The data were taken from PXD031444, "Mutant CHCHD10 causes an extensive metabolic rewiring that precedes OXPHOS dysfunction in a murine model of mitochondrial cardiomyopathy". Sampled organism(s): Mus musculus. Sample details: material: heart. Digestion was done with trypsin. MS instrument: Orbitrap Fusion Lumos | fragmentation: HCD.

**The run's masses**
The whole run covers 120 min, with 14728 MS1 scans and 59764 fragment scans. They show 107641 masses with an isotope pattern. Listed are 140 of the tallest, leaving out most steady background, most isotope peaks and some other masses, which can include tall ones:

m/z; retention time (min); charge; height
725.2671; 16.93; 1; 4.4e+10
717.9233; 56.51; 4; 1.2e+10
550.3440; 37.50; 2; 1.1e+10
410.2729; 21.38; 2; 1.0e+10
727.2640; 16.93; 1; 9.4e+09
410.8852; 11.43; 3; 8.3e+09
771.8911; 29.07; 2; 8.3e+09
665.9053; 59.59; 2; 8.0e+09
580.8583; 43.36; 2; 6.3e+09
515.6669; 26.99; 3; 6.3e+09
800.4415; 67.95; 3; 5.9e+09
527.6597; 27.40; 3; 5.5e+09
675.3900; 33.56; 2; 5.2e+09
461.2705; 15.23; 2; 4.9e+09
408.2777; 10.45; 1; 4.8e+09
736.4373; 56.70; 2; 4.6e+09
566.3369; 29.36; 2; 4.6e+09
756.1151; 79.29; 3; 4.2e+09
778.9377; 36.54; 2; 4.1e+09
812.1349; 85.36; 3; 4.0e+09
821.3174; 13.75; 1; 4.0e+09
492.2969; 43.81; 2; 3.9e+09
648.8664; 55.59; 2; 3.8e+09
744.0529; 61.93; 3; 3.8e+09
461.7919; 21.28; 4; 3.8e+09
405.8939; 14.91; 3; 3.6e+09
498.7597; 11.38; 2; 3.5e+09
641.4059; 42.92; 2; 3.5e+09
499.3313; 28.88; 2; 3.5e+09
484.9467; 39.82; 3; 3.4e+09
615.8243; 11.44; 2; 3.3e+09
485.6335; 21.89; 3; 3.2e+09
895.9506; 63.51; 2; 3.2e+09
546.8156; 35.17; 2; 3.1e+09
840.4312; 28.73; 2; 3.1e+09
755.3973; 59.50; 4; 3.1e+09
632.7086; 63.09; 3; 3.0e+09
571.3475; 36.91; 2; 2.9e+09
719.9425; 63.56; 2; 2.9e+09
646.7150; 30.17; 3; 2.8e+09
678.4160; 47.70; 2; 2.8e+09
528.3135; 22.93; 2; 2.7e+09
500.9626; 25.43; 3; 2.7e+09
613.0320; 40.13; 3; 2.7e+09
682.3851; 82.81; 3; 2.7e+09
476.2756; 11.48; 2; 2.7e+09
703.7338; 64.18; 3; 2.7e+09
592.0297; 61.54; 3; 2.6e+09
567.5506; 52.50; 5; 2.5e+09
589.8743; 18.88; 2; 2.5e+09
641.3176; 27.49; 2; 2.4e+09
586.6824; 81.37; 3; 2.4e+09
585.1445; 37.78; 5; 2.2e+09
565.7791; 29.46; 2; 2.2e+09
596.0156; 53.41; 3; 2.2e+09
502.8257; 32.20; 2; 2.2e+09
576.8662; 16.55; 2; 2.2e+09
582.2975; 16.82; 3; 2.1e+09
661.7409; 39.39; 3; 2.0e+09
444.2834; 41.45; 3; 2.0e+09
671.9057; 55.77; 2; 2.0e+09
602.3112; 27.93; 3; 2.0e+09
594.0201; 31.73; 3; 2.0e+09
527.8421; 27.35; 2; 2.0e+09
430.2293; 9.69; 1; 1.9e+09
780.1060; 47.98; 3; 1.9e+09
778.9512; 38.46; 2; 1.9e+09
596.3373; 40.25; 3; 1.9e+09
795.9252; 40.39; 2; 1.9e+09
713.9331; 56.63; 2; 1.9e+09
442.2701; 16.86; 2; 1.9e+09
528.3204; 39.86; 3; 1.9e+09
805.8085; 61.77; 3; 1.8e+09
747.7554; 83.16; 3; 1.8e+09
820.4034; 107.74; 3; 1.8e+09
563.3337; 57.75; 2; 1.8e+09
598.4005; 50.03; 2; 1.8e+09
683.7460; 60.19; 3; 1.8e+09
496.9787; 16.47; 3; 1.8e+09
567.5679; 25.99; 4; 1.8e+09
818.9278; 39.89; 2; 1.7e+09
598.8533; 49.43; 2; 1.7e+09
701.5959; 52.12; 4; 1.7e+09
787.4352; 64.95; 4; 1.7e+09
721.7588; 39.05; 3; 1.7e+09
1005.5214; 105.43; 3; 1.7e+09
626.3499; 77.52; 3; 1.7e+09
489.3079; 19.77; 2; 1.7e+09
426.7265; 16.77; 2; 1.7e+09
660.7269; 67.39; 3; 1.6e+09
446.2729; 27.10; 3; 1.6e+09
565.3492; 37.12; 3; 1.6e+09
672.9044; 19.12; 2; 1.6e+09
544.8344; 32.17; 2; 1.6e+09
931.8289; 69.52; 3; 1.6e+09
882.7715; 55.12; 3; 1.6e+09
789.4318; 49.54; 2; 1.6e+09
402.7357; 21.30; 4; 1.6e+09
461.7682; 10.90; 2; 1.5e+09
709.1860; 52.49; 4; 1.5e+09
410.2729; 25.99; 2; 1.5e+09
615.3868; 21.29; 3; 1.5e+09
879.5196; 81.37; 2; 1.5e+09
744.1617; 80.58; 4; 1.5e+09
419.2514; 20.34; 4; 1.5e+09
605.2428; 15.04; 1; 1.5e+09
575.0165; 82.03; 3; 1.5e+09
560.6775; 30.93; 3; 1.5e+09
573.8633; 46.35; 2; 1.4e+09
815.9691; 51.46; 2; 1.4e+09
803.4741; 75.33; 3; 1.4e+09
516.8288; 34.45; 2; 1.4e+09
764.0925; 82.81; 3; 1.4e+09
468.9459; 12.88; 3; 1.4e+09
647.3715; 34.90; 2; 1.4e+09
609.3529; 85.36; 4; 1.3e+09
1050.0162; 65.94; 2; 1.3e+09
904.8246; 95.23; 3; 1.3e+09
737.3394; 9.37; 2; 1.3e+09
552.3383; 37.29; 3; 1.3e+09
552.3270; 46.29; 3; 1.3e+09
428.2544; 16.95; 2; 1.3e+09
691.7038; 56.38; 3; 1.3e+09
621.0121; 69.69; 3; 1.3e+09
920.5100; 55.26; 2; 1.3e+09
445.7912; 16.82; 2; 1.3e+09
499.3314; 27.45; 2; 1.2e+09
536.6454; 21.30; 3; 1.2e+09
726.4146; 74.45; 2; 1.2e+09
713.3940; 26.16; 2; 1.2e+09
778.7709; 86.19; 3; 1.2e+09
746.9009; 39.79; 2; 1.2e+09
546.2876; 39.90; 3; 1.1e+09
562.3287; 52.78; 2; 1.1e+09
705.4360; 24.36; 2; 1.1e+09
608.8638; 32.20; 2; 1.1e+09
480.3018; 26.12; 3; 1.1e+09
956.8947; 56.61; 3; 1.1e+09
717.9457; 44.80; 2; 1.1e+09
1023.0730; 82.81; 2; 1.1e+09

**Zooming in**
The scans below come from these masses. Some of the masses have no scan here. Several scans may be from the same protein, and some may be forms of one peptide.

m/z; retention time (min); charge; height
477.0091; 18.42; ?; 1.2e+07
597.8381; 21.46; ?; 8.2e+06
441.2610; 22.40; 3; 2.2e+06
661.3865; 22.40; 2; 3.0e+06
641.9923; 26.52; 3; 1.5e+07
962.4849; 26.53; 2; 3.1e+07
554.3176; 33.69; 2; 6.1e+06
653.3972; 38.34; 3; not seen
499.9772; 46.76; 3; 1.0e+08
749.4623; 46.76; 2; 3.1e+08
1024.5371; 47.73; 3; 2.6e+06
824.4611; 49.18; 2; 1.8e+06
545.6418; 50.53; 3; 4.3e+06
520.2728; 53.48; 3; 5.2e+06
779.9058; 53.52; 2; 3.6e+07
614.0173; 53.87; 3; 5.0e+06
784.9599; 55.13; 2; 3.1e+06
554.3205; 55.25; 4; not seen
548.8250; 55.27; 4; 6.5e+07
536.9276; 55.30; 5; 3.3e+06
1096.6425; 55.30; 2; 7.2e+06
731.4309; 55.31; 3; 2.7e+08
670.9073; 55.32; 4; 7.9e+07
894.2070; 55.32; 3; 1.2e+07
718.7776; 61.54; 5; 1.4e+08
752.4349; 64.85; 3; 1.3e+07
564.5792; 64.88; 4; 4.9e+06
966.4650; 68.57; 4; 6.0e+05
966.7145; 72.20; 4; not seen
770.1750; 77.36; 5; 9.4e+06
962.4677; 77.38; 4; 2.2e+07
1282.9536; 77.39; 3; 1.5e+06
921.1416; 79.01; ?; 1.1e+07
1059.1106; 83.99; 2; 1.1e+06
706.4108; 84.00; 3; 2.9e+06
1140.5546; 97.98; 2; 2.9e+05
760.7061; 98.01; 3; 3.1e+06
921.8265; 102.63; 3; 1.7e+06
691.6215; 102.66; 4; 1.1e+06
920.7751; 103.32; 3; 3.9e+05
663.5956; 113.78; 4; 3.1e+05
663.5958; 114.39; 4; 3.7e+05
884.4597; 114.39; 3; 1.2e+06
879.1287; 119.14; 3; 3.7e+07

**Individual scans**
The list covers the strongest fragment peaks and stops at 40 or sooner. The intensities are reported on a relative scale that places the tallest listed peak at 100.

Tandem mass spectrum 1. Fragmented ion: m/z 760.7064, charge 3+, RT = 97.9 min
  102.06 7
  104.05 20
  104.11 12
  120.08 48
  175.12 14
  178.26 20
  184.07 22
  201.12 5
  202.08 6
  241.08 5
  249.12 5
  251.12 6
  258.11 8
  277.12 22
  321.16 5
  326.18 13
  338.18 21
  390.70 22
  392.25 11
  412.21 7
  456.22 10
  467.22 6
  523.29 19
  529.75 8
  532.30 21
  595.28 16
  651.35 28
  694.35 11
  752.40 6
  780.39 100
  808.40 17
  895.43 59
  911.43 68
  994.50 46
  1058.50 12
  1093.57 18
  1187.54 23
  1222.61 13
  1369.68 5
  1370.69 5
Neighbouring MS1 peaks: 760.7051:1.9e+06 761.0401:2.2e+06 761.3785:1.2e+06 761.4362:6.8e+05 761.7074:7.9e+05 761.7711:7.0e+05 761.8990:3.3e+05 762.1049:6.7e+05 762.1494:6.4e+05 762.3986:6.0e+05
Ions assigned: 175.12 y1 +R, 338.18 y2 +Y, 467.22 y3 +E, 595.28 y4 +Q, 694.35 y5 +V, 808.40 y6 +N, 895.43 y7 +S, 994.50 y8 +V, 1093.57 y9 +V, 1222.61 y10 +E, 1369.68 y11 +F, 392.25 b1 +[+304.2071]-S, 523.29 b2 +M, 651.35 b3 +Q, 780.39 b4 +E, 911.43 b5 +M, 1058.50 b6 +F, 1187.54 b7 +E, 321.16 y2-17, 752.40 a4, 184.07 SN-18 internal, 202.08 SN internal, 249.12 FE-28 internal, 258.11 QE internal, 277.12 FE internal, 102.06 E immonium, 104.05 M immonium, 120.08 F immonium, 1370.69 y11 13C
Possible peptides:
1) [+304.2071]-SMQEMFEVVSNVQEYR - 99%
Protein: Coenzyme Q-binding protein COQ10 homolog B, mitochondrial (Coq10a, A0A1W2P7J1)

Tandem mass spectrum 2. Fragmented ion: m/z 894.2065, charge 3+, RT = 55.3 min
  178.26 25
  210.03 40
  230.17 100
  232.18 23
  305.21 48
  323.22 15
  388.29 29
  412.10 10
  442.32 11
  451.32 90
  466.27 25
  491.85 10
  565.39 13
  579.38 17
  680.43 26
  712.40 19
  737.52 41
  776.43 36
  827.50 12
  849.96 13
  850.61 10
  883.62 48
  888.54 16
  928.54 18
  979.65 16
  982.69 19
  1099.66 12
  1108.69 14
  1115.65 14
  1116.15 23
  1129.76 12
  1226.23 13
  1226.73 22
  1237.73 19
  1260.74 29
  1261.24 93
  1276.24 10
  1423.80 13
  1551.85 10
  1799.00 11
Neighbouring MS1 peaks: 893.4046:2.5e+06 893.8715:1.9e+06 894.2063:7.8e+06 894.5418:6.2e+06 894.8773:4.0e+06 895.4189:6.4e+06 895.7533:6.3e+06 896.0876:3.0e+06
Ions assigned: 451.32 y1 +K[+304.2071], 883.62 y2 +K[+304.2071], 442.32 y2^2, 982.69 y3 +V, 491.85 y3^2, 1129.76 y4 +F, 565.39 y4^2, 737.52 b1 +[+304.2071]-K[+304.2071], 850.61 b2 +L, 979.65 b3 +E, 1108.69 b4 +E, 1237.73 b5 +E, 1423.80 b7 +GE, 712.40 b7^2, 1551.85 b8 +Q, 776.43 b8^2, 849.96 b9^2 +F, 1115.65 b11^2 +VK[+304.2071], 888.54 parent-17^3, 305.21 whole tag, 1116.15 b11^2 13C
Possible peptides:
1) [+304.2071]-K[+304.2071]LEEEGEQFVK[+304.2071]K[+304.2071] - 99%
Protein: Sterol carrier protein 2 (Scp2, P32020)

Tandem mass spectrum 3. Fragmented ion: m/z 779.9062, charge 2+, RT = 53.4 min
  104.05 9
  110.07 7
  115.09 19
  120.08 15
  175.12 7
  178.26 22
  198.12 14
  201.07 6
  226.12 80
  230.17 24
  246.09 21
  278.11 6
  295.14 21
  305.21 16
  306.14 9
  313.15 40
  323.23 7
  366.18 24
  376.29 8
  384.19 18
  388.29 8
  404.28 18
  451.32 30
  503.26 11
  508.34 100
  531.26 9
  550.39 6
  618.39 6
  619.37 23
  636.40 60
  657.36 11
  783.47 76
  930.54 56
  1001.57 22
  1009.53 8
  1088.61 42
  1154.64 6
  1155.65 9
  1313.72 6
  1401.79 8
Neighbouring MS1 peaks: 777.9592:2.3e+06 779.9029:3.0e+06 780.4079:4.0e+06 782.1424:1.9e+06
Ions assigned: 451.32 y1 +K[+304.2071], 508.34 y2 +G, 636.40 y3 +Q, 783.47 y4 +F, 930.54 y5 +F, 1001.57 y6 +A, 1088.61 y7 +S, 1313.72 y9 +PQ, 657.36 y9^2, 246.09 b2 +MN, 618.39 y3-18, 619.37 y3-17, 198.12 PQ-28 internal, 226.12 PQ internal, 295.14 PQS-18 internal, 306.14 SAF internal, 313.15 PQS internal, 384.19 PQSA internal, 531.26 PQSAF internal, 104.05 M immonium, 120.08 F immonium, 305.21 whole tag
Possible peptides:
1) MNPQSAFFQGK[+304.2071] - 99%
Protein: Sterol carrier protein 2 (Scp2, P32020)

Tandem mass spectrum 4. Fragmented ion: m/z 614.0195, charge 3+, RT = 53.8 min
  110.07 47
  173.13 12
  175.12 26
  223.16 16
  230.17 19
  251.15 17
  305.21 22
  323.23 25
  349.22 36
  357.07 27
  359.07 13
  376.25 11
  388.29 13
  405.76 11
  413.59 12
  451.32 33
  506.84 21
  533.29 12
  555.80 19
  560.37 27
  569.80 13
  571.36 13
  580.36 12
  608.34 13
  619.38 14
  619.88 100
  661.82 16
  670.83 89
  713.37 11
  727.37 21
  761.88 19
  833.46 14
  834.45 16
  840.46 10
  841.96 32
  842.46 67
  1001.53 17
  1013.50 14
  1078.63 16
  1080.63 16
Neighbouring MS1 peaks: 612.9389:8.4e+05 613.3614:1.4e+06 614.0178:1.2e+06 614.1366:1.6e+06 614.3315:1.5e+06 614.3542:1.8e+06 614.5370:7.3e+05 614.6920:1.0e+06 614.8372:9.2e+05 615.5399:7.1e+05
Ions assigned: 175.12 y1 +R, 376.25 b1 +[+304.2071]-A, 560.37 b3 +LA, 349.22 b4^2 +H, 405.76 b5^2 +L, 833.46 b12^2, 1013.50 y8-17, 608.34 parent-17^3, 110.07 H immonium, 305.21 whole tag
Possible peptides:
1) [+304.2071]-ALAHLLEAERQER - 90%
Protein: ProSAAS (Pcsk1n, Q9QXV0)

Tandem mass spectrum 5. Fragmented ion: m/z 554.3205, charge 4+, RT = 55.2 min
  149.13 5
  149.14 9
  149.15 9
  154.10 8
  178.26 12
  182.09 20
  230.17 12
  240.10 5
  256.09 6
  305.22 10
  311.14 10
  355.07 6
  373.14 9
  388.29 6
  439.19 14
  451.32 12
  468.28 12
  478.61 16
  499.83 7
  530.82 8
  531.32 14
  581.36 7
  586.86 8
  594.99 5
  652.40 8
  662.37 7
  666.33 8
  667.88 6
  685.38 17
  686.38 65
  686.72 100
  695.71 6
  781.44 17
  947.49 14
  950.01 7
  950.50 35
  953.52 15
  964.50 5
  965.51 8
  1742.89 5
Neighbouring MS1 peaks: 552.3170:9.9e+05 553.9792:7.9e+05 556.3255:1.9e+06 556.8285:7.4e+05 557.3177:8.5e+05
Ions assigned: 451.32 y1 +K[+304.2071], 499.83 y3^2 +DK[+304.2071], 667.88 y7^2, 478.61 y8^3 +V, 468.28 b1 +[+304.2071]-Y, 581.36 b2 +L, 652.40 b3 +A, 781.44 b4 +E, 305.22 whole tag
Possible peptides:
1) [+304.2071]-YLAEVAAGDDK[+304.2071]K[+304.2071] + a sodium ion in place of a proton (+21.982 Da) (site open) - 90%
Protein: 14-3-3 protein zeta/delta (Ywhaz, P63101)

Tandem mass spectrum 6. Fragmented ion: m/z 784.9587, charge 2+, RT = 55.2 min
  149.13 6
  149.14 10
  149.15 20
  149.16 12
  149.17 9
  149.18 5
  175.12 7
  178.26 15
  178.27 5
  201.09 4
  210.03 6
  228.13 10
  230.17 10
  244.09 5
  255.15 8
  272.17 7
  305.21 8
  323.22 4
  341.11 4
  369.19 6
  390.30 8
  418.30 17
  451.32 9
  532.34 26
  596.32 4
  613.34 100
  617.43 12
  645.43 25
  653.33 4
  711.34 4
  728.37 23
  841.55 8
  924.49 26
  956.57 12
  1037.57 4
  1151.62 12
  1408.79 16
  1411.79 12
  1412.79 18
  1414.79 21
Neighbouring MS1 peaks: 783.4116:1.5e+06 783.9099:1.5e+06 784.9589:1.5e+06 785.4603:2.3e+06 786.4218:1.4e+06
Ions assigned: 175.12 y1 +R, 272.17 y2 +P, 613.34 y5 +QVN, 728.37 y6 +N[+0.9840], 924.49 y8 +PV, 1037.57 y9 +I, 1151.62 y10 +N, 418.30 b1 +[+304.2071]-L, 532.34 b2 +N, 645.43 b3 +I, 841.55 b5 +PV, 956.57 b6 +N[+0.9840], 255.15 y2-17, 369.19 y3-17, 596.32 y5-17, 711.34 y6-17, 390.30 a1, 617.43 a3, 228.13 NI internal, 244.09 N[+0.9840]Q internal, 653.33 PVN[+0.9840]QVN internal, 305.21 whole tag
Possible peptides:
1) [+304.2071]-LNIPVN[+0.9840]QVNPR - 99%
Protein: Sodium/potassium-transporting ATPase subunit alpha-1 (Atp1a1, Q8VDN2)

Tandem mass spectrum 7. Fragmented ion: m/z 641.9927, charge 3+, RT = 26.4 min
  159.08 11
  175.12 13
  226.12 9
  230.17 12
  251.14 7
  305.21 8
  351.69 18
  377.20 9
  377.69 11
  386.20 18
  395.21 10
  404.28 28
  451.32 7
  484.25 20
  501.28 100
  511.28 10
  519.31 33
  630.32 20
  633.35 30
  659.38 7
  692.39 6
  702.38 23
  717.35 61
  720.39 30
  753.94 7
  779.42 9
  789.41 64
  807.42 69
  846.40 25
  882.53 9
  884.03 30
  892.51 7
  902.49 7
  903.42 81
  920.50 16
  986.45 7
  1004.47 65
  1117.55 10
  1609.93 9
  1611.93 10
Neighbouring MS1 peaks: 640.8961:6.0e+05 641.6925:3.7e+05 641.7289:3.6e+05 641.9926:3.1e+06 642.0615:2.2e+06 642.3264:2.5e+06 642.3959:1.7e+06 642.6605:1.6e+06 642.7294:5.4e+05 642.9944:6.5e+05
Ions assigned: 175.12 y1 +R, 501.28 y4 +PQT, 251.14 y4^2, 630.32 y5 +E, 717.35 y6 +S, 846.40 y7 +E, 903.42 y8 +G, 1004.47 y9 +T, 1117.55 y10 +L, 404.28 b1 +[+304.2071]-V, 519.31 b2 +D, 633.35 b3 +N, 720.39 b4 +S, 807.42 b5 +S, 920.50 b6 +L, 484.25 y4-17, 986.45 y9-18, 702.38 b4-18, 789.41 b5-18, 902.49 b6-18, 692.39 a4, 779.42 a5, 892.51 a6, 159.08 TG internal, 226.12 PQ internal, 305.21 whole tag
Possible peptides:
1) [+304.2071]-VDNSSLTGESEPQTR - 99%
Protein: Sodium/potassium-transporting ATPase subunit alpha-1 (Atp1a1, Q8VDN2) (or a close relative)

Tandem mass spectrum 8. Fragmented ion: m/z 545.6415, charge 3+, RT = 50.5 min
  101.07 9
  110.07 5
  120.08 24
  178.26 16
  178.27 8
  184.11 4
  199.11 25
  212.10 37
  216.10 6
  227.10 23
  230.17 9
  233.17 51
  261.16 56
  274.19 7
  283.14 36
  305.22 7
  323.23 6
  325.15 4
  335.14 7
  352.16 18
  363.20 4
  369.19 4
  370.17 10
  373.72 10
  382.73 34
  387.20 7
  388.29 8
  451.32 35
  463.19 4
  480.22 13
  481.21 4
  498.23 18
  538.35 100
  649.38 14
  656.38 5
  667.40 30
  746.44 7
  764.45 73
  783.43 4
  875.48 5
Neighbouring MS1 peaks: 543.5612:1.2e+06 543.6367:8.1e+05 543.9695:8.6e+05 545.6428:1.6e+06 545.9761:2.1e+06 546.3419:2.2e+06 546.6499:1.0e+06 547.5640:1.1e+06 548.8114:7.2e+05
Ions assigned: 451.32 y1 +K[+304.2071], 538.35 y2 +S, 667.40 y3 +E, 764.45 y4 +P, 382.73 y4^2, 261.16 b2 +FL, 656.38 b6, 649.38 y3-18, 746.44 y4-18, 373.72 y4-18^2, 875.48 y5-17, 233.17 a2, 184.11 PN-28 internal, 199.11 PE-28 internal, 212.10 PN internal, 216.10 SQ internal, 227.10 PE internal, 283.14 PNA internal, 370.17 PNAS internal, 498.23 PNASQ internal, 101.07 Q immonium, 120.08 F immonium, 305.22 whole tag
Possible peptides:
1) FLIPNASQPESK[+304.2071] - 99%
Protein: 14-3-3 protein zeta/delta (Ywhaz, P63101)

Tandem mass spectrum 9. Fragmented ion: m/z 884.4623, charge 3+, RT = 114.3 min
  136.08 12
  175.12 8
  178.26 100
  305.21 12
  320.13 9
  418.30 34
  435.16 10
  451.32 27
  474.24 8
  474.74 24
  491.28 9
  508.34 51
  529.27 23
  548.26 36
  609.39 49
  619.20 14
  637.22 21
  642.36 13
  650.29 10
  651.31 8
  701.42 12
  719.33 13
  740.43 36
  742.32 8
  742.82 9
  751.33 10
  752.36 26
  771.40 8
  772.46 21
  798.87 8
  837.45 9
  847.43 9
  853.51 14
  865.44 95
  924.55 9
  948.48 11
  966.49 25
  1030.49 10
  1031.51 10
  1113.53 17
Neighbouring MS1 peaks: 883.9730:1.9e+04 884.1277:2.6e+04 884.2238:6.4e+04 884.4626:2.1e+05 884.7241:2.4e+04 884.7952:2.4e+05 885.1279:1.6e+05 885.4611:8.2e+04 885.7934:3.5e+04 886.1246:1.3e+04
Ions assigned: 451.32 y1 +K[+304.2071], 508.34 y2 +G, 609.39 y3 +T, 740.43 y4 +M, 853.51 y5 +L, 924.55 y6 +A, 491.28 b2 +[+304.2071]-AD, 651.31 b3 +C[+57.0215], 752.36 b4 +T, 865.44 b5 +I, 966.49 b6 +T, 1113.53 b7 +M[+15.9949], 847.43 b5-18, 948.48 b6-18, 837.45 a5, 320.13 TM[+15.9949]A internal, 435.16 TM[+15.9949]AD internal, 305.21 whole tag
Possible peptides:
1) [+304.2071]-ADC[+57.0215]TITM[+15.9949]ADSDLLALMTGK[+304.2071] - 99%
Protein: Sterol carrier protein 2 (Scp2, P32020)

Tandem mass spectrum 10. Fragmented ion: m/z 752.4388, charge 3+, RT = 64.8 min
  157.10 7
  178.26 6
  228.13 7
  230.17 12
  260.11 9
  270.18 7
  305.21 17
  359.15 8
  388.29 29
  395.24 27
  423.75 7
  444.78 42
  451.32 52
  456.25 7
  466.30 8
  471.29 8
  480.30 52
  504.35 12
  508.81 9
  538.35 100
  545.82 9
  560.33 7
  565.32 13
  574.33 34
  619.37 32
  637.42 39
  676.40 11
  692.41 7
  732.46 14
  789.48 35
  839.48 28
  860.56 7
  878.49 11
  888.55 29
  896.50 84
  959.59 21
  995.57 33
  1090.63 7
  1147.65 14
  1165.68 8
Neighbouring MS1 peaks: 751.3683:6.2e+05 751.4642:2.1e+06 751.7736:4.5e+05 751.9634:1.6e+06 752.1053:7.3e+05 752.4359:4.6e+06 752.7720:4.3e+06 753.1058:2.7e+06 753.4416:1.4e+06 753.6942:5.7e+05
Ions assigned: 451.32 y1 +K[+304.2071], 538.35 y2 +S, 637.42 y3 +V, 839.48 y5 +SD, 896.50 y6 +G, 995.57 y7 +V, 1165.68 y9 +GI, 504.35 b2 +K[+304.2071]A, 619.37 b3 +D, 732.46 b4 +I, 789.48 b5 +G, 395.24 b5^2, 888.55 b6 +V, 444.78 b6^2, 959.59 b7 +A, 480.30 b7^2, 1090.63 b8 +M, 545.82 b8^2, 1147.65 b9 +G, 574.33 b9^2, 878.49 y6-18, 471.29 b7-18^2, 565.32 b9-18^2, 157.10 GV internal, 228.13 GVA internal, 260.11 AMG internal, 270.18 IGV internal, 359.15 VGSD internal, 305.21 whole tag
Possible peptides:
1) K[+304.2071]ADIGVAMGIVGSDVSK[+304.2071] - 85%
2) [+304.2071]-KADIGVAMGIVGSDVSK[+304.2071] - 15%
Protein: Sodium/potassium-transporting ATPase subunit alpha-1 (Atp1a1, Q8VDN2)

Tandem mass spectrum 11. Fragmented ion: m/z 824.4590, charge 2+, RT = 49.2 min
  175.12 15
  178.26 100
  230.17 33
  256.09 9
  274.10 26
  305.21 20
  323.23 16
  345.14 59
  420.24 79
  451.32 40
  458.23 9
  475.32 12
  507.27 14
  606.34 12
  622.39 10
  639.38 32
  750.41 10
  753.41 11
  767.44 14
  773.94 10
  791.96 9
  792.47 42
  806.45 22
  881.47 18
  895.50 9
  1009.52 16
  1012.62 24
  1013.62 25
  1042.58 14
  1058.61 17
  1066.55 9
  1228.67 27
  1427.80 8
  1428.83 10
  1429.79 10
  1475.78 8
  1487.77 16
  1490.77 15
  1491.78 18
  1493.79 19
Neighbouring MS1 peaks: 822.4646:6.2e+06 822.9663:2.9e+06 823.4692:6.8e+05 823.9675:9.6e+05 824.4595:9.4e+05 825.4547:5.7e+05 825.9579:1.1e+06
Ions assigned: 451.32 y1 +K[+304.2071], 639.38 y3 +GM, 767.44 y4 +Q, 895.50 y5 +Q, 1042.58 y6 +F, 1228.67 y8 +SV, 420.24 b1 +[+304.2071]-N[+0.9840], 507.27 b2 +S, 606.34 b3 +V, 753.41 b4 +F, 881.47 b5 +Q, 1009.52 b6 +Q, 1066.55 b7 +G, 750.41 y4-17, 305.21 whole tag
Possible peptides:
1) [+304.2071]-N[+0.9840]SVFQQGMK[+304.2071] - 99%
Protein: Sodium/potassium-transporting ATPase subunit alpha-1 (Atp1a1, Q8VDN2) (or a close relative)

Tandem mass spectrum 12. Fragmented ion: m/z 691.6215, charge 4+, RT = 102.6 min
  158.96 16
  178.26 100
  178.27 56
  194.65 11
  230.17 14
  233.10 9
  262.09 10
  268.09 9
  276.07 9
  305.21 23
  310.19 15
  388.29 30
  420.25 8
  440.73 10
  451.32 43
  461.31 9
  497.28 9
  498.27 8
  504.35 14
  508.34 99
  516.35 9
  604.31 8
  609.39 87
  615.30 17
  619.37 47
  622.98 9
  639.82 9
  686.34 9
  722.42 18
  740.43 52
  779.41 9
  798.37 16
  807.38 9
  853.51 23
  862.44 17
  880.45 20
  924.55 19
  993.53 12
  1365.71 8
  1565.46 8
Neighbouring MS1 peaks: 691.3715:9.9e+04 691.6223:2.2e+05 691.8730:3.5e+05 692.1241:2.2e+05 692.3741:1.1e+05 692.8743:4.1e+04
Against scan 9, the neutral mass is about 112.09 Da heavier. Shared peaks include that scan's y1, y2, y3, y4, y5 and y6.
Ions assigned: 451.32 y1 +K[+304.2071], 508.34 y2 +G, 609.39 y3 +T, 740.43 y4 +M, 853.51 y5 +L, 924.55 y6 +A, 504.35 b2 +K[+304.2071]A, 619.37 b3 +D, 310.19 b3^2, 779.41 b4 +C[+57.0215], 880.45 b5 +T, 440.73 b5^2, 993.53 b6 +I, 497.28 b6^2, 807.38 b12^2, 722.42 y4-18, 862.44 b5-18, 604.31 b8-18^2, 798.37 b12-18^2, 233.10 TM internal, 262.09 C[+57.0215]T internal, 276.07 DC[+57.0215] internal, 305.21 whole tag
Possible peptides:
1) K[+304.2071]ADC[+57.0215]TITMADSDLLALMTGK[+304.2071] - 90%
2) [+304.2071]-KADC[+57.0215]TITMADSDLLALMTGK[+304.2071] - 5%
Protein: Sterol carrier protein 2 (Scp2, P32020)

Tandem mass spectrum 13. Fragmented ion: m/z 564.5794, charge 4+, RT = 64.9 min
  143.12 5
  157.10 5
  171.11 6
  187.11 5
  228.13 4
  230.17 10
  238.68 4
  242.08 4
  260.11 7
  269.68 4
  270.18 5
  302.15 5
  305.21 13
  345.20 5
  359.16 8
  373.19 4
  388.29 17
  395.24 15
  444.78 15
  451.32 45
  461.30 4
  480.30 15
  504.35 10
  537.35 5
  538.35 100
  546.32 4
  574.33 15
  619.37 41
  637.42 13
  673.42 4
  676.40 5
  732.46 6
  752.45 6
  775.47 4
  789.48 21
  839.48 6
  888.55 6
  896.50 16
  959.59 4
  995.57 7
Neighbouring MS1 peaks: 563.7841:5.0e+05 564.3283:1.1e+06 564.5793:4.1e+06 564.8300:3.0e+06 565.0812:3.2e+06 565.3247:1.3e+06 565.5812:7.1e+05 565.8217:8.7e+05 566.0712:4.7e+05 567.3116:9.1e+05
Same neutral mass as scan 10, at another charge and at about the same time. The peaks in common include scan 10's b7^2, b9^2, y1, y2, y3, y5, y6 and y7.
Ions assigned: 451.32 y1 +K[+304.2071], 538.35 y2 +S, 269.68 y2^2, 637.42 y3 +V, 752.45 y4 +D, 839.48 y5 +S, 896.50 y6 +G, 995.57 y7 +V, 504.35 b2 +K[+304.2071]A, 619.37 b3 +D, 732.46 b4 +I, 789.48 b5 +G, 395.24 b5^2, 888.55 b6 +V, 444.78 b6^2, 959.59 b7 +A, 480.30 b7^2, 574.33 b9^2 +MG, 546.32 y8-17^2, 143.12 IG-28 internal, 157.10 GV internal, 171.11 IG internal, 187.11 VS internal, 228.13 GVA internal, 260.11 AMG internal, 270.18 IGV internal, 302.15 VAM internal, 359.16 VGSD internal, 373.19 AMGI internal, 305.21 whole tag
Possible peptides:
1) K[+304.2071]ADIGVAMGIVGSDVSK[+304.2071] - 90%
2) [+304.2071]-KADIGVAMGIVGSDVSK[+304.2071] - 10%
Protein: Sodium/potassium-transporting ATPase subunit alpha-1 (Atp1a1, Q8VDN2)

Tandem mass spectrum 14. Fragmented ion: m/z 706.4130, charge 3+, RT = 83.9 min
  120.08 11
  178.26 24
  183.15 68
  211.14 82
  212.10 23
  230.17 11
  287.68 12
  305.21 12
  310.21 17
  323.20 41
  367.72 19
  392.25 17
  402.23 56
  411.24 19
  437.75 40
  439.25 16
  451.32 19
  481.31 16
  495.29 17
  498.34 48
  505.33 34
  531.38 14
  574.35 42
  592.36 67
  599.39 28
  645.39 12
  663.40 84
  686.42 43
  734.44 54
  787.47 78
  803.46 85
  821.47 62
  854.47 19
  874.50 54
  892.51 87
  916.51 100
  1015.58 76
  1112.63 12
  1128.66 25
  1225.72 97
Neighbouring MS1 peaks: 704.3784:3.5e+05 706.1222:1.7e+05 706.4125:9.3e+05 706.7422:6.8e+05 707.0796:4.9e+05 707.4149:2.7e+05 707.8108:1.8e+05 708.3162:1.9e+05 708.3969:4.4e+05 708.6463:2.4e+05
Ions assigned: 498.34 y4, 599.39 y5 +T, 686.42 y6 +S, 787.47 y7 +T, 916.51 y8 +E, 1015.58 y9 +V, 1128.66 y10 +L, 1225.72 y11 +P, 392.25 b1 +[+304.2071]-S, 505.33 b2 +L, 592.36 b3 +S, 663.40 b4 +A, 734.44 b5 +A, 821.47 b6 +S, 892.51 b7 +A, 481.31 y4-17, 574.35 b3-18, 645.39 b4-18, 803.46 b6-18, 874.50 b7-18, 183.15 PL-28 internal, 211.14 PL internal, 310.21 PLV internal, 439.25 PLVE internal, 305.21 whole tag
Possible peptides:
1) [+304.2071]-SLSAASAPLVETSTPLRL - 99%
Protein: ProSAAS (Pcsk1n, Q9QXV0)

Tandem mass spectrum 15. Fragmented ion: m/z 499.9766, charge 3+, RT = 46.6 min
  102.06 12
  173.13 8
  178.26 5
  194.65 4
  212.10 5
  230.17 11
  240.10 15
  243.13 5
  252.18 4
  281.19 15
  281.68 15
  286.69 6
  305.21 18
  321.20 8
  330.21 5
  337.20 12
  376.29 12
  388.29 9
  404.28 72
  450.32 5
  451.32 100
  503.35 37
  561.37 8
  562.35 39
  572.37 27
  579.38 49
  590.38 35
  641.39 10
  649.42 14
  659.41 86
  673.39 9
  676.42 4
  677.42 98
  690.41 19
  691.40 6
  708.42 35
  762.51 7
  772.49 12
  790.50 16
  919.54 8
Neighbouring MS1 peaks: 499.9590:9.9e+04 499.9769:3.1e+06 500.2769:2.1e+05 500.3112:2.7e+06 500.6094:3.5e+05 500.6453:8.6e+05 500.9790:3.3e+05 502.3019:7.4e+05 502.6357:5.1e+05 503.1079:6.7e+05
Ions assigned: 451.32 y1 +K[+304.2071], 579.38 y2 +Q, 708.42 y3 +E, 404.28 b1 +[+304.2071]-V, 503.35 b2 +V, 590.38 b3 +S, 677.42 b4 +S, 790.50 b5 +I, 919.54 b6 +E, 561.37 y2-18, 562.35 y2-17, 281.68 y2-17^2, 690.41 y3-18, 572.37 b3-18, 659.41 b4-18, 772.49 b5-18, 376.29 a1, 649.42 a4, 762.51 a5, 243.13 IE internal, 102.06 E immonium, 305.21 whole tag
Possible peptides:
1) [+304.2071]-VVSSIEQK[+304.2071] - 99%
Protein: 14-3-3 protein zeta/delta (Ywhaz, P63101)

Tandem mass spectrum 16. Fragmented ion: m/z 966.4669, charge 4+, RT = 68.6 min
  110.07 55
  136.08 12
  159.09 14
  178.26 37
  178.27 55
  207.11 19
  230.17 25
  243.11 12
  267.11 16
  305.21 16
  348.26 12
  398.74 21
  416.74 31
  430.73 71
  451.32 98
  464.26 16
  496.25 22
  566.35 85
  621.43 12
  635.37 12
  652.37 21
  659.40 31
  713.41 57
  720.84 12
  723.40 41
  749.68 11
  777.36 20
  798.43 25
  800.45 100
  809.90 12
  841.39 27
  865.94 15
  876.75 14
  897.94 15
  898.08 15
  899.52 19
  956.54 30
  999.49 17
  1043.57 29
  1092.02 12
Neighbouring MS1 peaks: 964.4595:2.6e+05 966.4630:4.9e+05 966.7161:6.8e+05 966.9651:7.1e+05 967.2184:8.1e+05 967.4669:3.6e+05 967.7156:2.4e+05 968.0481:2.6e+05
Ions assigned: 451.32 y1 +K[+304.2071], 566.35 y2 +D, 713.41 y3 +F, 800.45 y4 +S, 899.52 y5 +V, 956.54 y6 +G, 1043.57 y7 +S, 652.37 b3 +[+304.2071]-M[+15.9949]TV, 723.40 b4 +A, 430.73 b5^2 +H, 496.25 b6^2 +M, 777.36 b10^2, 841.39 b11^2 +Q, 897.94 b12^2 +I, 749.68 b16^3, 898.08 b20^3, 659.40 b4-64, 243.11 NQ internal, 267.11 HE internal, 110.07 H immonium, 159.09 W immonium, 305.21 whole tag
Possible peptides:
1) [+304.2071]-M[+15.9949]TVAHMWFDNQIHEADTTENQSGVSFDK[+304.2071] - 99%
Protein: Sodium/potassium-transporting ATPase subunit alpha-1 (Atp1a1, Q8VDN2)

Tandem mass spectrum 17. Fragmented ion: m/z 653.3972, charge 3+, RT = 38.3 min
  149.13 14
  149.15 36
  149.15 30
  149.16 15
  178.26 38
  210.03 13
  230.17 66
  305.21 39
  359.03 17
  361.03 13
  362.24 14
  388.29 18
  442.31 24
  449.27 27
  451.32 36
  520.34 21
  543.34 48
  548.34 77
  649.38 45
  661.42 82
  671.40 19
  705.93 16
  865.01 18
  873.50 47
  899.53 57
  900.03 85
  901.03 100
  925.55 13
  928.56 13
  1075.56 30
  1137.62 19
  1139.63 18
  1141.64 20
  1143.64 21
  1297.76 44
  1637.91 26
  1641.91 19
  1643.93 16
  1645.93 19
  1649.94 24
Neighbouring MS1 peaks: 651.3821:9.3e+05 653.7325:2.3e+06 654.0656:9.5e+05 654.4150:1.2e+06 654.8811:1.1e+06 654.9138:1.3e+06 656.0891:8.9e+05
Ions assigned: 451.32 y1 +K[+304.2071], 442.31 y2^2 +K[+304.2071], 543.34 y4^2 +SD, 1297.76 y6 +PN[+0.9840], 649.38 y6^2, 705.93 y7^2 +L, 362.24 b1 +[+304.2071]-G, 449.27 b2 +S, 548.34 b3 +V, 661.42 b4 +L, 873.50 b6 +PN[+0.9840], 1075.56 b8 +SD, 520.34 a3, 305.21 whole tag
Possible peptides:
1) [+304.2071]-GSVLPN[+0.9840]SDK[+304.2071]K[+304.2071] - 99%
Protein: Sterol carrier protein 2 (Scp2, P32020)

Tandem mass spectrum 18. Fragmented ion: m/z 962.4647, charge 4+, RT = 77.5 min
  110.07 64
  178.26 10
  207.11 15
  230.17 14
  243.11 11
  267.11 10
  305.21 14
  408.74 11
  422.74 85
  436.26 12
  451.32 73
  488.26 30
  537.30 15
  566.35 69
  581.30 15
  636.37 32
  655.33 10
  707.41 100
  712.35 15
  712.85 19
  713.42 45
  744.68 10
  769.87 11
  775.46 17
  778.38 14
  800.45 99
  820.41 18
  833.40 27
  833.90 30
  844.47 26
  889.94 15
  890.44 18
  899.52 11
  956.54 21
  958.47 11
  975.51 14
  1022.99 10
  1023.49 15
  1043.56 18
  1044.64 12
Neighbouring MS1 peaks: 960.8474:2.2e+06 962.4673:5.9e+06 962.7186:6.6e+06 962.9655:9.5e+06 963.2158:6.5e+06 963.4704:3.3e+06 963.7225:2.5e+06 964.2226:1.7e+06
Relative to scan 16, the neutral mass is about 16.01 Da lighter. Recurring here: scan 16's y1, y2, y3, y4, y5 and y6. Moved by the same mass, divided by the ion's charge: scan 16's b3 to 636.37, b4 to 707.41, b5^2 to 422.74, b6^2 to 488.26, b11^2 to 833.40.
Ions assigned: 451.32 y1 +K[+304.2071], 566.35 y2 +D, 713.42 y3 +F, 800.45 y4 +S, 899.52 y5 +V, 956.54 y6 +G, 436.26 b1 +[+304.2071]-M, 537.30 b2 +T, 636.37 b3 +V, 707.41 b4 +A, 844.47 b5 +H, 422.74 b5^2, 975.51 b6 +M, 488.26 b6^2, 581.30 b7^2 +W, 712.35 b9^2 +FD, 833.40 b11^2 +NQ, 889.94 b12^2 +I, 958.47 b13^2 +H, 1022.99 b14^2 +E, 243.11 NQ internal, 267.11 HE internal, 110.07 H immonium, 305.21 whole tag, 712.85 b9^2 13C, 833.90 b11^2 13C, 890.44 b12^2 13C, 1023.49 b14^2 13C
Possible peptides:
1) [+304.2071]-MTVAHMWFDNQIHEADTTENQSGVSFDK[+304.2071] - 99%
Protein: Sodium/potassium-transporting ATPase subunit alpha-1 (Atp1a1, Q8VDN2)

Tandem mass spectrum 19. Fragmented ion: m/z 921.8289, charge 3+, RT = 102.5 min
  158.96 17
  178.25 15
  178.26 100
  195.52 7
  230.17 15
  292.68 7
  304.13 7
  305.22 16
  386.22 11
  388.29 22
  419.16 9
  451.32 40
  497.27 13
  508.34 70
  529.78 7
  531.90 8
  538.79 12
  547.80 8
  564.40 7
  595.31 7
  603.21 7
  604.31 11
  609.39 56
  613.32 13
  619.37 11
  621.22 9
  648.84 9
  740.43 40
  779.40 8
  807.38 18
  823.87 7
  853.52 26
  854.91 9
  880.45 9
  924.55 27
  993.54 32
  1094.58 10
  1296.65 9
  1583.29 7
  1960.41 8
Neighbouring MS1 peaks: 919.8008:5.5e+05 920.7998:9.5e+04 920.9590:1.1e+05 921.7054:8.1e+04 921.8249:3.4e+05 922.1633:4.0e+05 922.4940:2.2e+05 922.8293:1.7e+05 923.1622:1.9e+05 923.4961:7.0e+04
Same neutral mass as scan 12, at another charge and at about the same time. The peaks in common include scan 12's b6^2, b12^2, y1, y2, y3, y4, y5 and y6.
Ions assigned: 451.32 y1 +K[+304.2071], 508.34 y2 +G, 609.39 y3 +T, 740.43 y4 +M, 853.52 y5 +L, 924.55 y6 +A, 619.37 b3 +K[+304.2071]AD, 779.40 b4 +C[+57.0215], 880.45 b5 +T, 993.54 b6 +I, 497.27 b6^2, 1094.58 b7 +T, 547.80 b7^2, 613.32 b8^2 +M, 1296.65 b9 +A, 648.84 b9^2, 807.38 b12^2 +DSD, 538.79 b7-18^2, 604.31 b8-18^2, 854.91 b13-18^2, 304.13 TMA internal, 419.16 TMAD internal, 305.22 whole tag
Possible peptides:
1) K[+304.2071]ADC[+57.0215]TITMADSDLLALMTGK[+304.2071] - 55%
2) [+304.2071]-KADC[+57.0215]TITMADSDLLALMTGK[+304.2071] - 45%
Protein: Sterol carrier protein 2 (Scp2, P32020)

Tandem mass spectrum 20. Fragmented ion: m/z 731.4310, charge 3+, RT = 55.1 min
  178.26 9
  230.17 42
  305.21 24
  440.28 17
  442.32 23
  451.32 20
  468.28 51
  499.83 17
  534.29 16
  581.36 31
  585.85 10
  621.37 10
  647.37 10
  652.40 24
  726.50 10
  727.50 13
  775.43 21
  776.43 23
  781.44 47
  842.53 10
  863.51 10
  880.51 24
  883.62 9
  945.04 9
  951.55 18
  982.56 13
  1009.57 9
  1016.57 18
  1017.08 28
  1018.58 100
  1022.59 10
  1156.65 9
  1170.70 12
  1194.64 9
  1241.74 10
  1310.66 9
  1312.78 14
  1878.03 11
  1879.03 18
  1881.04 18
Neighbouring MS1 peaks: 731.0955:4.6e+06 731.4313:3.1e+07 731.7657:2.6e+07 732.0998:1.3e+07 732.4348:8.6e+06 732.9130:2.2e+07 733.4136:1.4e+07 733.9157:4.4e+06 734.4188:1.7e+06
Relative to scan 5, the neutral mass is about 21.98 Da lighter. The peaks in common include that scan's b1, b2, b3, b4, y1 and y3^2.
Ions assigned: 451.32 y1 +K[+304.2071], 883.62 y2 +K[+304.2071], 442.32 y2^2, 499.83 y3^2 +D, 1170.70 y5 +GD, 585.85 y5^2, 1241.74 y6 +A, 621.37 y6^2, 1312.78 y7 +A, 468.28 b1 +[+304.2071]-Y, 581.36 b2 +L, 652.40 b3 +A, 781.44 b4 +E, 880.51 b5 +V, 951.55 b6 +A, 1022.59 b7 +A, 1194.64 b9 +GD, 440.28 a1, 305.21 whole tag
Possible peptides:
1) [+304.2071]-YLAEVAAGDDK[+304.2071]K[+304.2071] - 99%
Protein: 14-3-3 protein zeta/delta (Ywhaz, P63101)

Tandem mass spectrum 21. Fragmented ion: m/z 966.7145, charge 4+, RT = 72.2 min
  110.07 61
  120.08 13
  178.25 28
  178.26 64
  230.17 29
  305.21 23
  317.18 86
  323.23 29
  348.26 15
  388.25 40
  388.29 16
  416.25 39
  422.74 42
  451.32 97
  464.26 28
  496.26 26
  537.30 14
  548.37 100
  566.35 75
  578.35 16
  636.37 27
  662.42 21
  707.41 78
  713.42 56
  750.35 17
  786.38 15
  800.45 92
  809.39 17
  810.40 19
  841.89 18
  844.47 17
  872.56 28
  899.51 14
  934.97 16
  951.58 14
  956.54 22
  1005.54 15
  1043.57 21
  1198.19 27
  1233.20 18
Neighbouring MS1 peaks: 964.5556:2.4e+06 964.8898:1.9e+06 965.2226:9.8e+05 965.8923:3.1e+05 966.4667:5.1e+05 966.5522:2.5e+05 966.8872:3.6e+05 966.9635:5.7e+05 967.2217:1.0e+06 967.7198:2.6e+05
Ions assigned: 451.32 y1 +K[+304.2071], 566.35 y2 +D, 713.42 y3 +F, 800.45 y4 +S, 899.51 y5 +V, 956.54 y6 +G, 1043.57 y7 +S, 537.30 b2 +[+304.2071]-MT, 636.37 b3 +V, 707.41 b4 +A, 844.47 b5 +H, 422.74 b5^2, 496.26 b6^2 +M[+15.9949], 110.07 H immonium, 120.08 F immonium, 305.21 whole tag
Possible peptides:
1) [+304.2071]-MTVAHM[+15.9949]WFDNQIHEADTTENQSGVSFDK[+304.2071] as its M+1 isotope - 50%
2) [+304.2071]-MTVAHM[+15.9949]WFDN[+0.9840]QIHEADTTENQSGVSFDK[+304.2071] - 20%
3) [+304.2071]-MTVAHM[+15.9949]WFDNQ[+0.9840]IHEADTTENQSGVSFDK[+304.2071] - 10%
Protein: Sodium/potassium-transporting ATPase subunit alpha-1 (Atp1a1, Q8VDN2), if the peptide is right

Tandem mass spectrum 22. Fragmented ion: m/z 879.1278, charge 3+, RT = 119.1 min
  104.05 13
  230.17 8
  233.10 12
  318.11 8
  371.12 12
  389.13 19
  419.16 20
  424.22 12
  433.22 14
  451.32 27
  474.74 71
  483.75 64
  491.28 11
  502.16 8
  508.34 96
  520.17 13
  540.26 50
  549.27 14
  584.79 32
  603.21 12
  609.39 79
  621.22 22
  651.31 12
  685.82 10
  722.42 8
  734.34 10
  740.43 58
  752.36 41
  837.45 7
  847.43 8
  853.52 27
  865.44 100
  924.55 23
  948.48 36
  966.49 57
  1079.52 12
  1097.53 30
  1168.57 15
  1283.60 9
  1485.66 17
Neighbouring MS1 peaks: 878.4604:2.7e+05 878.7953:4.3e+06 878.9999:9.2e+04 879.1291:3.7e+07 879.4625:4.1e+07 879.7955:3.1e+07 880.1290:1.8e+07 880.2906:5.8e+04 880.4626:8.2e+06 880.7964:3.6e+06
Against scan 9, this peptide measures about 16.00 Da lighter. The peaks in common include scan 9's b5, b6, y1, y2, y3, y4, y5 and y6. Moved by the same mass: that scan's b7 to 1097.53.
Ions assigned: 451.32 y1 +K[+304.2071], 508.34 y2 +G, 609.39 y3 +T, 740.43 y4 +M, 853.52 y5 +L, 924.55 y6 +A, 491.28 b2 +[+304.2071]-AD, 651.31 b3 +C[+57.0215], 752.36 b4 +T, 865.44 b5 +I, 966.49 b6 +T, 1097.53 b7 +M, 1168.57 b8 +A, 1283.60 b9 +D, 1485.66 b11 +SD, 722.42 y4-18, 847.43 b5-18, 948.48 b6-18, 1079.52 b7-18, 837.45 a5, 233.10 TM internal, 318.11 MAD internal, 389.13 ADSD internal, 419.16 TMAD internal, 104.05 M immonium
Possible peptides:
1) [+304.2071]-ADC[+57.0215]TITMADSDLLALMTGK[+304.2071] - 99%
Protein: Sterol carrier protein 2 (Scp2, P32020)

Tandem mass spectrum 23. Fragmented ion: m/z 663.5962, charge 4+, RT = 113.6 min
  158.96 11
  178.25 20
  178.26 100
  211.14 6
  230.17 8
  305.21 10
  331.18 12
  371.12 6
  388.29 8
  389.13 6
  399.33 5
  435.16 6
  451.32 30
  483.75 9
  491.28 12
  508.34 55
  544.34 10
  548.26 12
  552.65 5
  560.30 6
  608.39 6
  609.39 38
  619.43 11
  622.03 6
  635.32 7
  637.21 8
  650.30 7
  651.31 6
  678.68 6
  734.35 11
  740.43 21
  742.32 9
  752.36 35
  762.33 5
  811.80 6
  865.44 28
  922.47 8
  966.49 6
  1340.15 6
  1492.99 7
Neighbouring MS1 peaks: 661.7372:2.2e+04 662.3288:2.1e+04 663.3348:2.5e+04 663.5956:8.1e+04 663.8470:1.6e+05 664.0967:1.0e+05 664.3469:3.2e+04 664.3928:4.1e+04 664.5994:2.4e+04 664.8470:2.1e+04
Same neutral mass as scan 9, in a different charge state. Recurring here: that scan's b3, b4, b5, b6, y1, y2, y3 and y4.
Ions assigned: 451.32 y1 +K[+304.2071], 508.34 y2 +G, 609.39 y3 +T, 740.43 y4 +M, 491.28 b2 +[+304.2071]-AD, 651.31 b3 +C[+57.0215], 752.36 b4 +T, 865.44 b5 +I, 966.49 b6 +T, 734.35 b4-18, 435.16 TM[+15.9949]AD internal, 305.21 whole tag
Possible peptides:
1) [+304.2071]-ADC[+57.0215]TITM[+15.9949]ADSDLLALMTGK[+304.2071] - 99%
Protein: Sterol carrier protein 2 (Scp2, P32020)

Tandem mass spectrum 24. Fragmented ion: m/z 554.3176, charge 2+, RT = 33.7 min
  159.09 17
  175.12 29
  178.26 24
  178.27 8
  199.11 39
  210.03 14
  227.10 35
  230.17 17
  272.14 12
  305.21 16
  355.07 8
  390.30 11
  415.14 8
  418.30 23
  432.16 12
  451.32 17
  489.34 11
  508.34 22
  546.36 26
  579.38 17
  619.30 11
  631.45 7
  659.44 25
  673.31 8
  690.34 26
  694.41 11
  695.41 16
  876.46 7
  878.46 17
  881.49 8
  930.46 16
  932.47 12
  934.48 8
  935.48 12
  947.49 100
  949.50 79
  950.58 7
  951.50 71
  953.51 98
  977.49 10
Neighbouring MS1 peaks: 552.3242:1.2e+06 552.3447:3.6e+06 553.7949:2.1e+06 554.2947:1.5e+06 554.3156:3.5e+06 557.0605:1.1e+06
Ions assigned: 175.12 y1 +R, 619.30 y5, 690.34 y6 +A, 418.30 b1 +[+304.2071]-I, 489.34 b2 +A, 546.36 b3 +G, 659.44 b4 +L, 272.14 y2-17, 432.16 y3-17, 673.31 y6-17, 390.30 a1, 631.45 a4, 305.21 whole tag
Possible peptides:
1) [+304.2071]-IAGLC[+57.0215]NR - 99%
Protein: Sodium/potassium-transporting ATPase subunit alpha-1 (Atp1a1, Q8VDN2) (or a close relative)

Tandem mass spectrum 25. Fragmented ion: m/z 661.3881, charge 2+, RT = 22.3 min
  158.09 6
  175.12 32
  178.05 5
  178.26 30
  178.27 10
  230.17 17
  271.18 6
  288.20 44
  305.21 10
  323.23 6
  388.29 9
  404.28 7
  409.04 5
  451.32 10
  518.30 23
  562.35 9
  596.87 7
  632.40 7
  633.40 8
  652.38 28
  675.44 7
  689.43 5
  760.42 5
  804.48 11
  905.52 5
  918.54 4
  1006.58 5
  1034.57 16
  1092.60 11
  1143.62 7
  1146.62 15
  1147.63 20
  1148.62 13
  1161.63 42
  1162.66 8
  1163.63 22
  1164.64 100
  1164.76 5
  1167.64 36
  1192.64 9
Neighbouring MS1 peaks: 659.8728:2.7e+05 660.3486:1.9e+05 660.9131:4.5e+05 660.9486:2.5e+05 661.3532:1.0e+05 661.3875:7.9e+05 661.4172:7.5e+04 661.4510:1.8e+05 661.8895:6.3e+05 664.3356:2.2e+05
Ions assigned: 175.12 y1 +R, 288.20 y2 +L, 518.30 y4 +TE, 760.42 y6 +IE, 596.87 y7^2 +K[+304.2071], 562.35 b2 +EK[+304.2071], 675.44 b3 +I, 804.48 b4 +E, 905.52 b5 +T, 1034.57 b6 +E, 158.09 y1-17, 271.18 y2-17, 1006.58 a6, 652.38 parent-18^2, 305.21 whole tag
Possible peptides:
1) EK[+304.2071]IETELR - 99%
Protein: 14-3-3 protein zeta/delta (Ywhaz, P63101)

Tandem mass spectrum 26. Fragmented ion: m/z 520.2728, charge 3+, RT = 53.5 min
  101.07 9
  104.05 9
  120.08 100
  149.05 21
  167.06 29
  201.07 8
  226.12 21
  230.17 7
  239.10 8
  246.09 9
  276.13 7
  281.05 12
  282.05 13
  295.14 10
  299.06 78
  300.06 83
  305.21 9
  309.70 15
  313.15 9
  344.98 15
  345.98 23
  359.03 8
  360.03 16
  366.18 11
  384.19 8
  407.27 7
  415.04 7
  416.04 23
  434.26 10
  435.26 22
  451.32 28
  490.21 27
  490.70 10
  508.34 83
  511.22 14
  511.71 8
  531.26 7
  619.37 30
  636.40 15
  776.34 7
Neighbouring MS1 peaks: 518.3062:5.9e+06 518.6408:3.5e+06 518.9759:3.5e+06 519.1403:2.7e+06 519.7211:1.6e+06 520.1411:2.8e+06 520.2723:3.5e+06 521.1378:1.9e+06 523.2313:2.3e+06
Same neutral mass as scan 3, in a different charge state and at about the same time. Recurring here: that scan's b2, y1, y2 and y3.
Ions assigned: 451.32 y1 +K[+304.2071], 508.34 y2 +G, 636.40 y3 +Q, 246.09 b2 +MN, 776.34 b7, 619.37 y3-17, 295.14 PQS-18 internal, 313.15 PQS internal, 384.19 PQSA internal, 531.26 PQSAF internal, 101.07 Q immonium, 104.05 M immonium, 120.08 F immonium, 305.21 whole tag
Possible peptides:
1) MNPQSAFFQGK[+304.2071] - 99%
Protein: Sterol carrier protein 2 (Scp2, P32020)

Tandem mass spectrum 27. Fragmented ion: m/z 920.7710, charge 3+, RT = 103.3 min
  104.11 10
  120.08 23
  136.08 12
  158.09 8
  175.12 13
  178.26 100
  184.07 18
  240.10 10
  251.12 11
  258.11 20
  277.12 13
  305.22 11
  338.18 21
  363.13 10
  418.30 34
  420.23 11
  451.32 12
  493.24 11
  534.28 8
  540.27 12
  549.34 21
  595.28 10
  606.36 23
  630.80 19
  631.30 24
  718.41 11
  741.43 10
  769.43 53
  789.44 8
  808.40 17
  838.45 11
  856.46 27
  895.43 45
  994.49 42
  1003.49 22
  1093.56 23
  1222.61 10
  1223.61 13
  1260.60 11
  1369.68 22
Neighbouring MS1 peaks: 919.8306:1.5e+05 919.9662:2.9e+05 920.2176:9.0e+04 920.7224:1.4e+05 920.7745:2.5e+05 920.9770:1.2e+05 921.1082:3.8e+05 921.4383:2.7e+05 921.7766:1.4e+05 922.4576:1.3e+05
Against scan 1, this peptide measures about 480.19 Da heavier. The peaks in common include that scan's y2, y4, y6, y7, y8, y9, y10 and y11. Shifted by that mass: scan 1's b2 to 1003.49 (b6 here), b4 to 1260.60 (b8 here).
Ions assigned: 175.12 y1 +R, 338.18 y2 +Y, 595.28 y4 +QE, 808.40 y6 +NV, 895.43 y7 +S, 994.49 y8 +V, 1093.56 y9 +V, 1222.61 y10 +E, 1369.68 y11 +F, 418.30 b1 +[+304.2071]-I, 549.34 b2 +M, 606.36 b3 +G, 769.43 b4 +Y, 856.46 b5 +S, 1003.49 b6 +M[+15.9949], 1260.60 b8 +QE, 158.09 y1-17, 838.45 b5-18, 741.43 a4, 240.10 QE-18 internal, 258.11 QE internal, 277.12 FE internal, 363.13 SM[+15.9949]Q internal, 120.08 F immonium, 136.08 Y immonium, 305.22 whole tag, 1223.61 y10 13C
Possible peptides:
1) [+304.2071]-IMGYSM[+15.9949]QEMFEVVSNVQEYR - 99%
Protein: Coenzyme Q-binding protein COQ10 homolog B, mitochondrial (Coq10a, A0A1W2P7J1)

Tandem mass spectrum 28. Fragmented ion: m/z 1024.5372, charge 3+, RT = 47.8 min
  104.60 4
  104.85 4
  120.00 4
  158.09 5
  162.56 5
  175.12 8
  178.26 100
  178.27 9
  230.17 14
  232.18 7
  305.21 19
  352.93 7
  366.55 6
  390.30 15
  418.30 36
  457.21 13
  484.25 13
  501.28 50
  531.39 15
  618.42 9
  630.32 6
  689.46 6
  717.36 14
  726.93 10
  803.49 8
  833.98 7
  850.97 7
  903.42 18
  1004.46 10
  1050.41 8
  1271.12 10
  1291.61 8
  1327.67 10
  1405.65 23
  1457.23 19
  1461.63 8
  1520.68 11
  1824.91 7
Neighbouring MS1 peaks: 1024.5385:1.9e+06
Compared with scan 7, the neutral mass is about 1147.63 Da heavier. Recurring here: that scan's y1, y4, y5, y6, y8 and y9.
Ions assigned: 175.12 y1 +R, 501.28 y4 +PQT, 630.32 y5 +E, 717.36 y6 +S, 903.42 y8 +GE, 1004.46 y9 +T, 1291.61 y12 +SSL, 1405.65 y13 +N, 1520.68 y14 +D, 1271.12 y21^2, 1327.67 y22^2 +I, 418.30 b1 +[+304.2071]-I, 531.39 b2 +I, 618.42 b3 +S, 689.46 b4 +A, 803.49 b5 +N, 726.93 b8^2 +GC[+57.0215]K[+304.2071], 833.98 b10^2 +VD, 158.09 y1-17, 484.25 y4-17, 390.30 a1, 305.21 whole tag
Possible peptides:
1) [+304.2071]-IISANGC[+57.0215]K[+304.2071]VDNSSLTGESEPQTR - 99%
Protein: Sodium/potassium-transporting ATPase subunit alpha-1 (Atp1a1, Q8VDN2)

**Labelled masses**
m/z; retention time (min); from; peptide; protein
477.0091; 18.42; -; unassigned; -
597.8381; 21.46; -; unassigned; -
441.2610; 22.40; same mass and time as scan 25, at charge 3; EK[+304.2071]IETELR; Ywhaz
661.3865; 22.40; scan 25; EK[+304.2071]IETELR; Ywhaz
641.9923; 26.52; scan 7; [+304.2071]-VDNSSLTGESEPQTR; Atp1a1 (or a close relative)
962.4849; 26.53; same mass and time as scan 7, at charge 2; [+304.2071]-VDNSSLTGESEPQTR; Atp1a1 (or a close relative)
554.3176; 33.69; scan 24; [+304.2071]-IAGLC[+57.0215]NR; Atp1a1 (or a close relative)
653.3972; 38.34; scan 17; [+304.2071]-GSVLPN[+0.9840]SDK[+304.2071]K[+304.2071]; Scp2
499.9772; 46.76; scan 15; [+304.2071]-VVSSIEQK[+304.2071]; Ywhaz
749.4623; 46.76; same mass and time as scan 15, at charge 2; [+304.2071]-VVSSIEQK[+304.2071]; Ywhaz
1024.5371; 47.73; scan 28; [+304.2071]-IISANGC[+57.0215]K[+304.2071]VDNSSLTGESEPQTR; Atp1a1
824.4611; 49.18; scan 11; [+304.2071]-N[+0.9840]SVFQQGMK[+304.2071]; Atp1a1 (or a close relative)
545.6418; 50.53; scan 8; FLIPNASQPESK[+304.2071]; Ywhaz
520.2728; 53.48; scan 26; MNPQSAFFQGK[+304.2071]; Scp2
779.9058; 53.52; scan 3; MNPQSAFFQGK[+304.2071]; Scp2
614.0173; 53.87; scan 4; [+304.2071]-ALAHLLEAERQER; Pcsk1n
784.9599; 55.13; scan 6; [+304.2071]-LNIPVN[+0.9840]QVNPR; Atp1a1
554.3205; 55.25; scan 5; [+304.2071]-YLAEVAAGDDK[+304.2071]K[+304.2071] and a sodium ion in place of a proton (+21.982 Da), position not fixed by the fragments; Ywhaz
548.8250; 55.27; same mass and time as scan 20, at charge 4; [+304.2071]-YLAEVAAGDDK[+304.2071]K[+304.2071]; Ywhaz
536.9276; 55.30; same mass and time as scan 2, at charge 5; [+304.2071]-K[+304.2071]LEEEGEQFVK[+304.2071]K[+304.2071]; Scp2
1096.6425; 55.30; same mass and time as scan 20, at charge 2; [+304.2071]-YLAEVAAGDDK[+304.2071]K[+304.2071]; Ywhaz
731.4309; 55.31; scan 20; [+304.2071]-YLAEVAAGDDK[+304.2071]K[+304.2071]; Ywhaz
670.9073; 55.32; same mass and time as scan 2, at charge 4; [+304.2071]-K[+304.2071]LEEEGEQFVK[+304.2071]K[+304.2071]; Scp2
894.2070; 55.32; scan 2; [+304.2071]-K[+304.2071]LEEEGEQFVK[+304.2071]K[+304.2071]; Scp2
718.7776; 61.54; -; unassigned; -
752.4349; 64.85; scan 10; K[+304.2071]ADIGVAMGIVGSDVSK[+304.2071] (site uncertain); Atp1a1
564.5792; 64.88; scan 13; K[+304.2071]ADIGVAMGIVGSDVSK[+304.2071] (site uncertain); Atp1a1
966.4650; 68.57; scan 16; [+304.2071]-M[+15.9949]TVAHMWFDNQIHEADTTENQSGVSFDK[+304.2071]; Atp1a1
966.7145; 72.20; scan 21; [+304.2071]-MTVAHM[+15.9949]WFDNQIHEADTTENQSGVSFDK[+304.2071] as its M+1 isotope (uncertain); Atp1a1, if the peptide is right
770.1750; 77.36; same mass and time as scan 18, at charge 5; [+304.2071]-MTVAHMWFDNQIHEADTTENQSGVSFDK[+304.2071]; Atp1a1
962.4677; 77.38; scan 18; [+304.2071]-MTVAHMWFDNQIHEADTTENQSGVSFDK[+304.2071]; Atp1a1
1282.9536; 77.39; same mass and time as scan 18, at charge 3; [+304.2071]-MTVAHMWFDNQIHEADTTENQSGVSFDK[+304.2071]; Atp1a1
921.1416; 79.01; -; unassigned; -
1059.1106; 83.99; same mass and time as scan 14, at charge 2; [+304.2071]-SLSAASAPLVETSTPLRL; Pcsk1n
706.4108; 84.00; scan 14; [+304.2071]-SLSAASAPLVETSTPLRL; Pcsk1n
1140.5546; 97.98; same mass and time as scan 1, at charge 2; [+304.2071]-SMQEMFEVVSNVQEYR; Coq10a
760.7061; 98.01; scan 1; [+304.2071]-SMQEMFEVVSNVQEYR; Coq10a
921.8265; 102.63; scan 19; K[+304.2071]ADC[+57.0215]TITMADSDLLALMTGK[+304.2071] (site uncertain); Scp2
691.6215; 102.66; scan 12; K[+304.2071]ADC[+57.0215]TITMADSDLLALMTGK[+304.2071] (site uncertain); Scp2
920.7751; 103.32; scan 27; [+304.2071]-IMGYSM[+15.9949]QEMFEVVSNVQEYR; Coq10a
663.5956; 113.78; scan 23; [+304.2071]-ADC[+57.0215]TITM[+15.9949]ADSDLLALMTGK[+304.2071]; Scp2
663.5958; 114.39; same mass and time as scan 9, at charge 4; [+304.2071]-ADC[+57.0215]TITM[+15.9949]ADSDLLALMTGK[+304.2071]; Scp2
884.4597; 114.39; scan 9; [+304.2071]-ADC[+57.0215]TITM[+15.9949]ADSDLLALMTGK[+304.2071]; Scp2
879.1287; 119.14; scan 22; [+304.2071]-ADC[+57.0215]TITMADSDLLALMTGK[+304.2071]; Scp2

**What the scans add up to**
- Scans 1 and 27: 2 peptides of Coenzyme Q-binding protein COQ10 homolog B, mitochondrial (Coq10a, A0A1W2P7J1). These scans cover residues 94-113 of its 249 residues.
- Scans 2, 3, 9, 12, 17, 19, 22, 23 and 26: 5 peptides of Sterol carrier protein 2 (Scp2, P32020). These scans cover residues 443-454 and 483-522 of its 547 residues.
- Scans 4 and 14: 2 peptides of ProSAAS (Pcsk1n, Q9QXV0). These scans cover residues 42-59 and 78-90 of its 258 residues.
- Scans 5, 8, 15, 20 and 25: 4 peptides of 14-3-3 protein zeta/delta (Ywhaz, P63101). These scans cover residues 61-68, 84-91, 104-115 and 128-139 of its 245 residues.
- Scans 6, 7, 10, 11, 13, 16, 18, 24 and 28: 7 peptides of Sodium/potassium-transporting ATPase subunit alpha-1 (Atp1a1, Q8VDN2). These scans cover residues 205-227, 386-413, 424-430, 648-658, 727-743 and 942-950 of its 1023 residues. 3 of the peptides could also come from a close relative. Scan 21 may belong here too.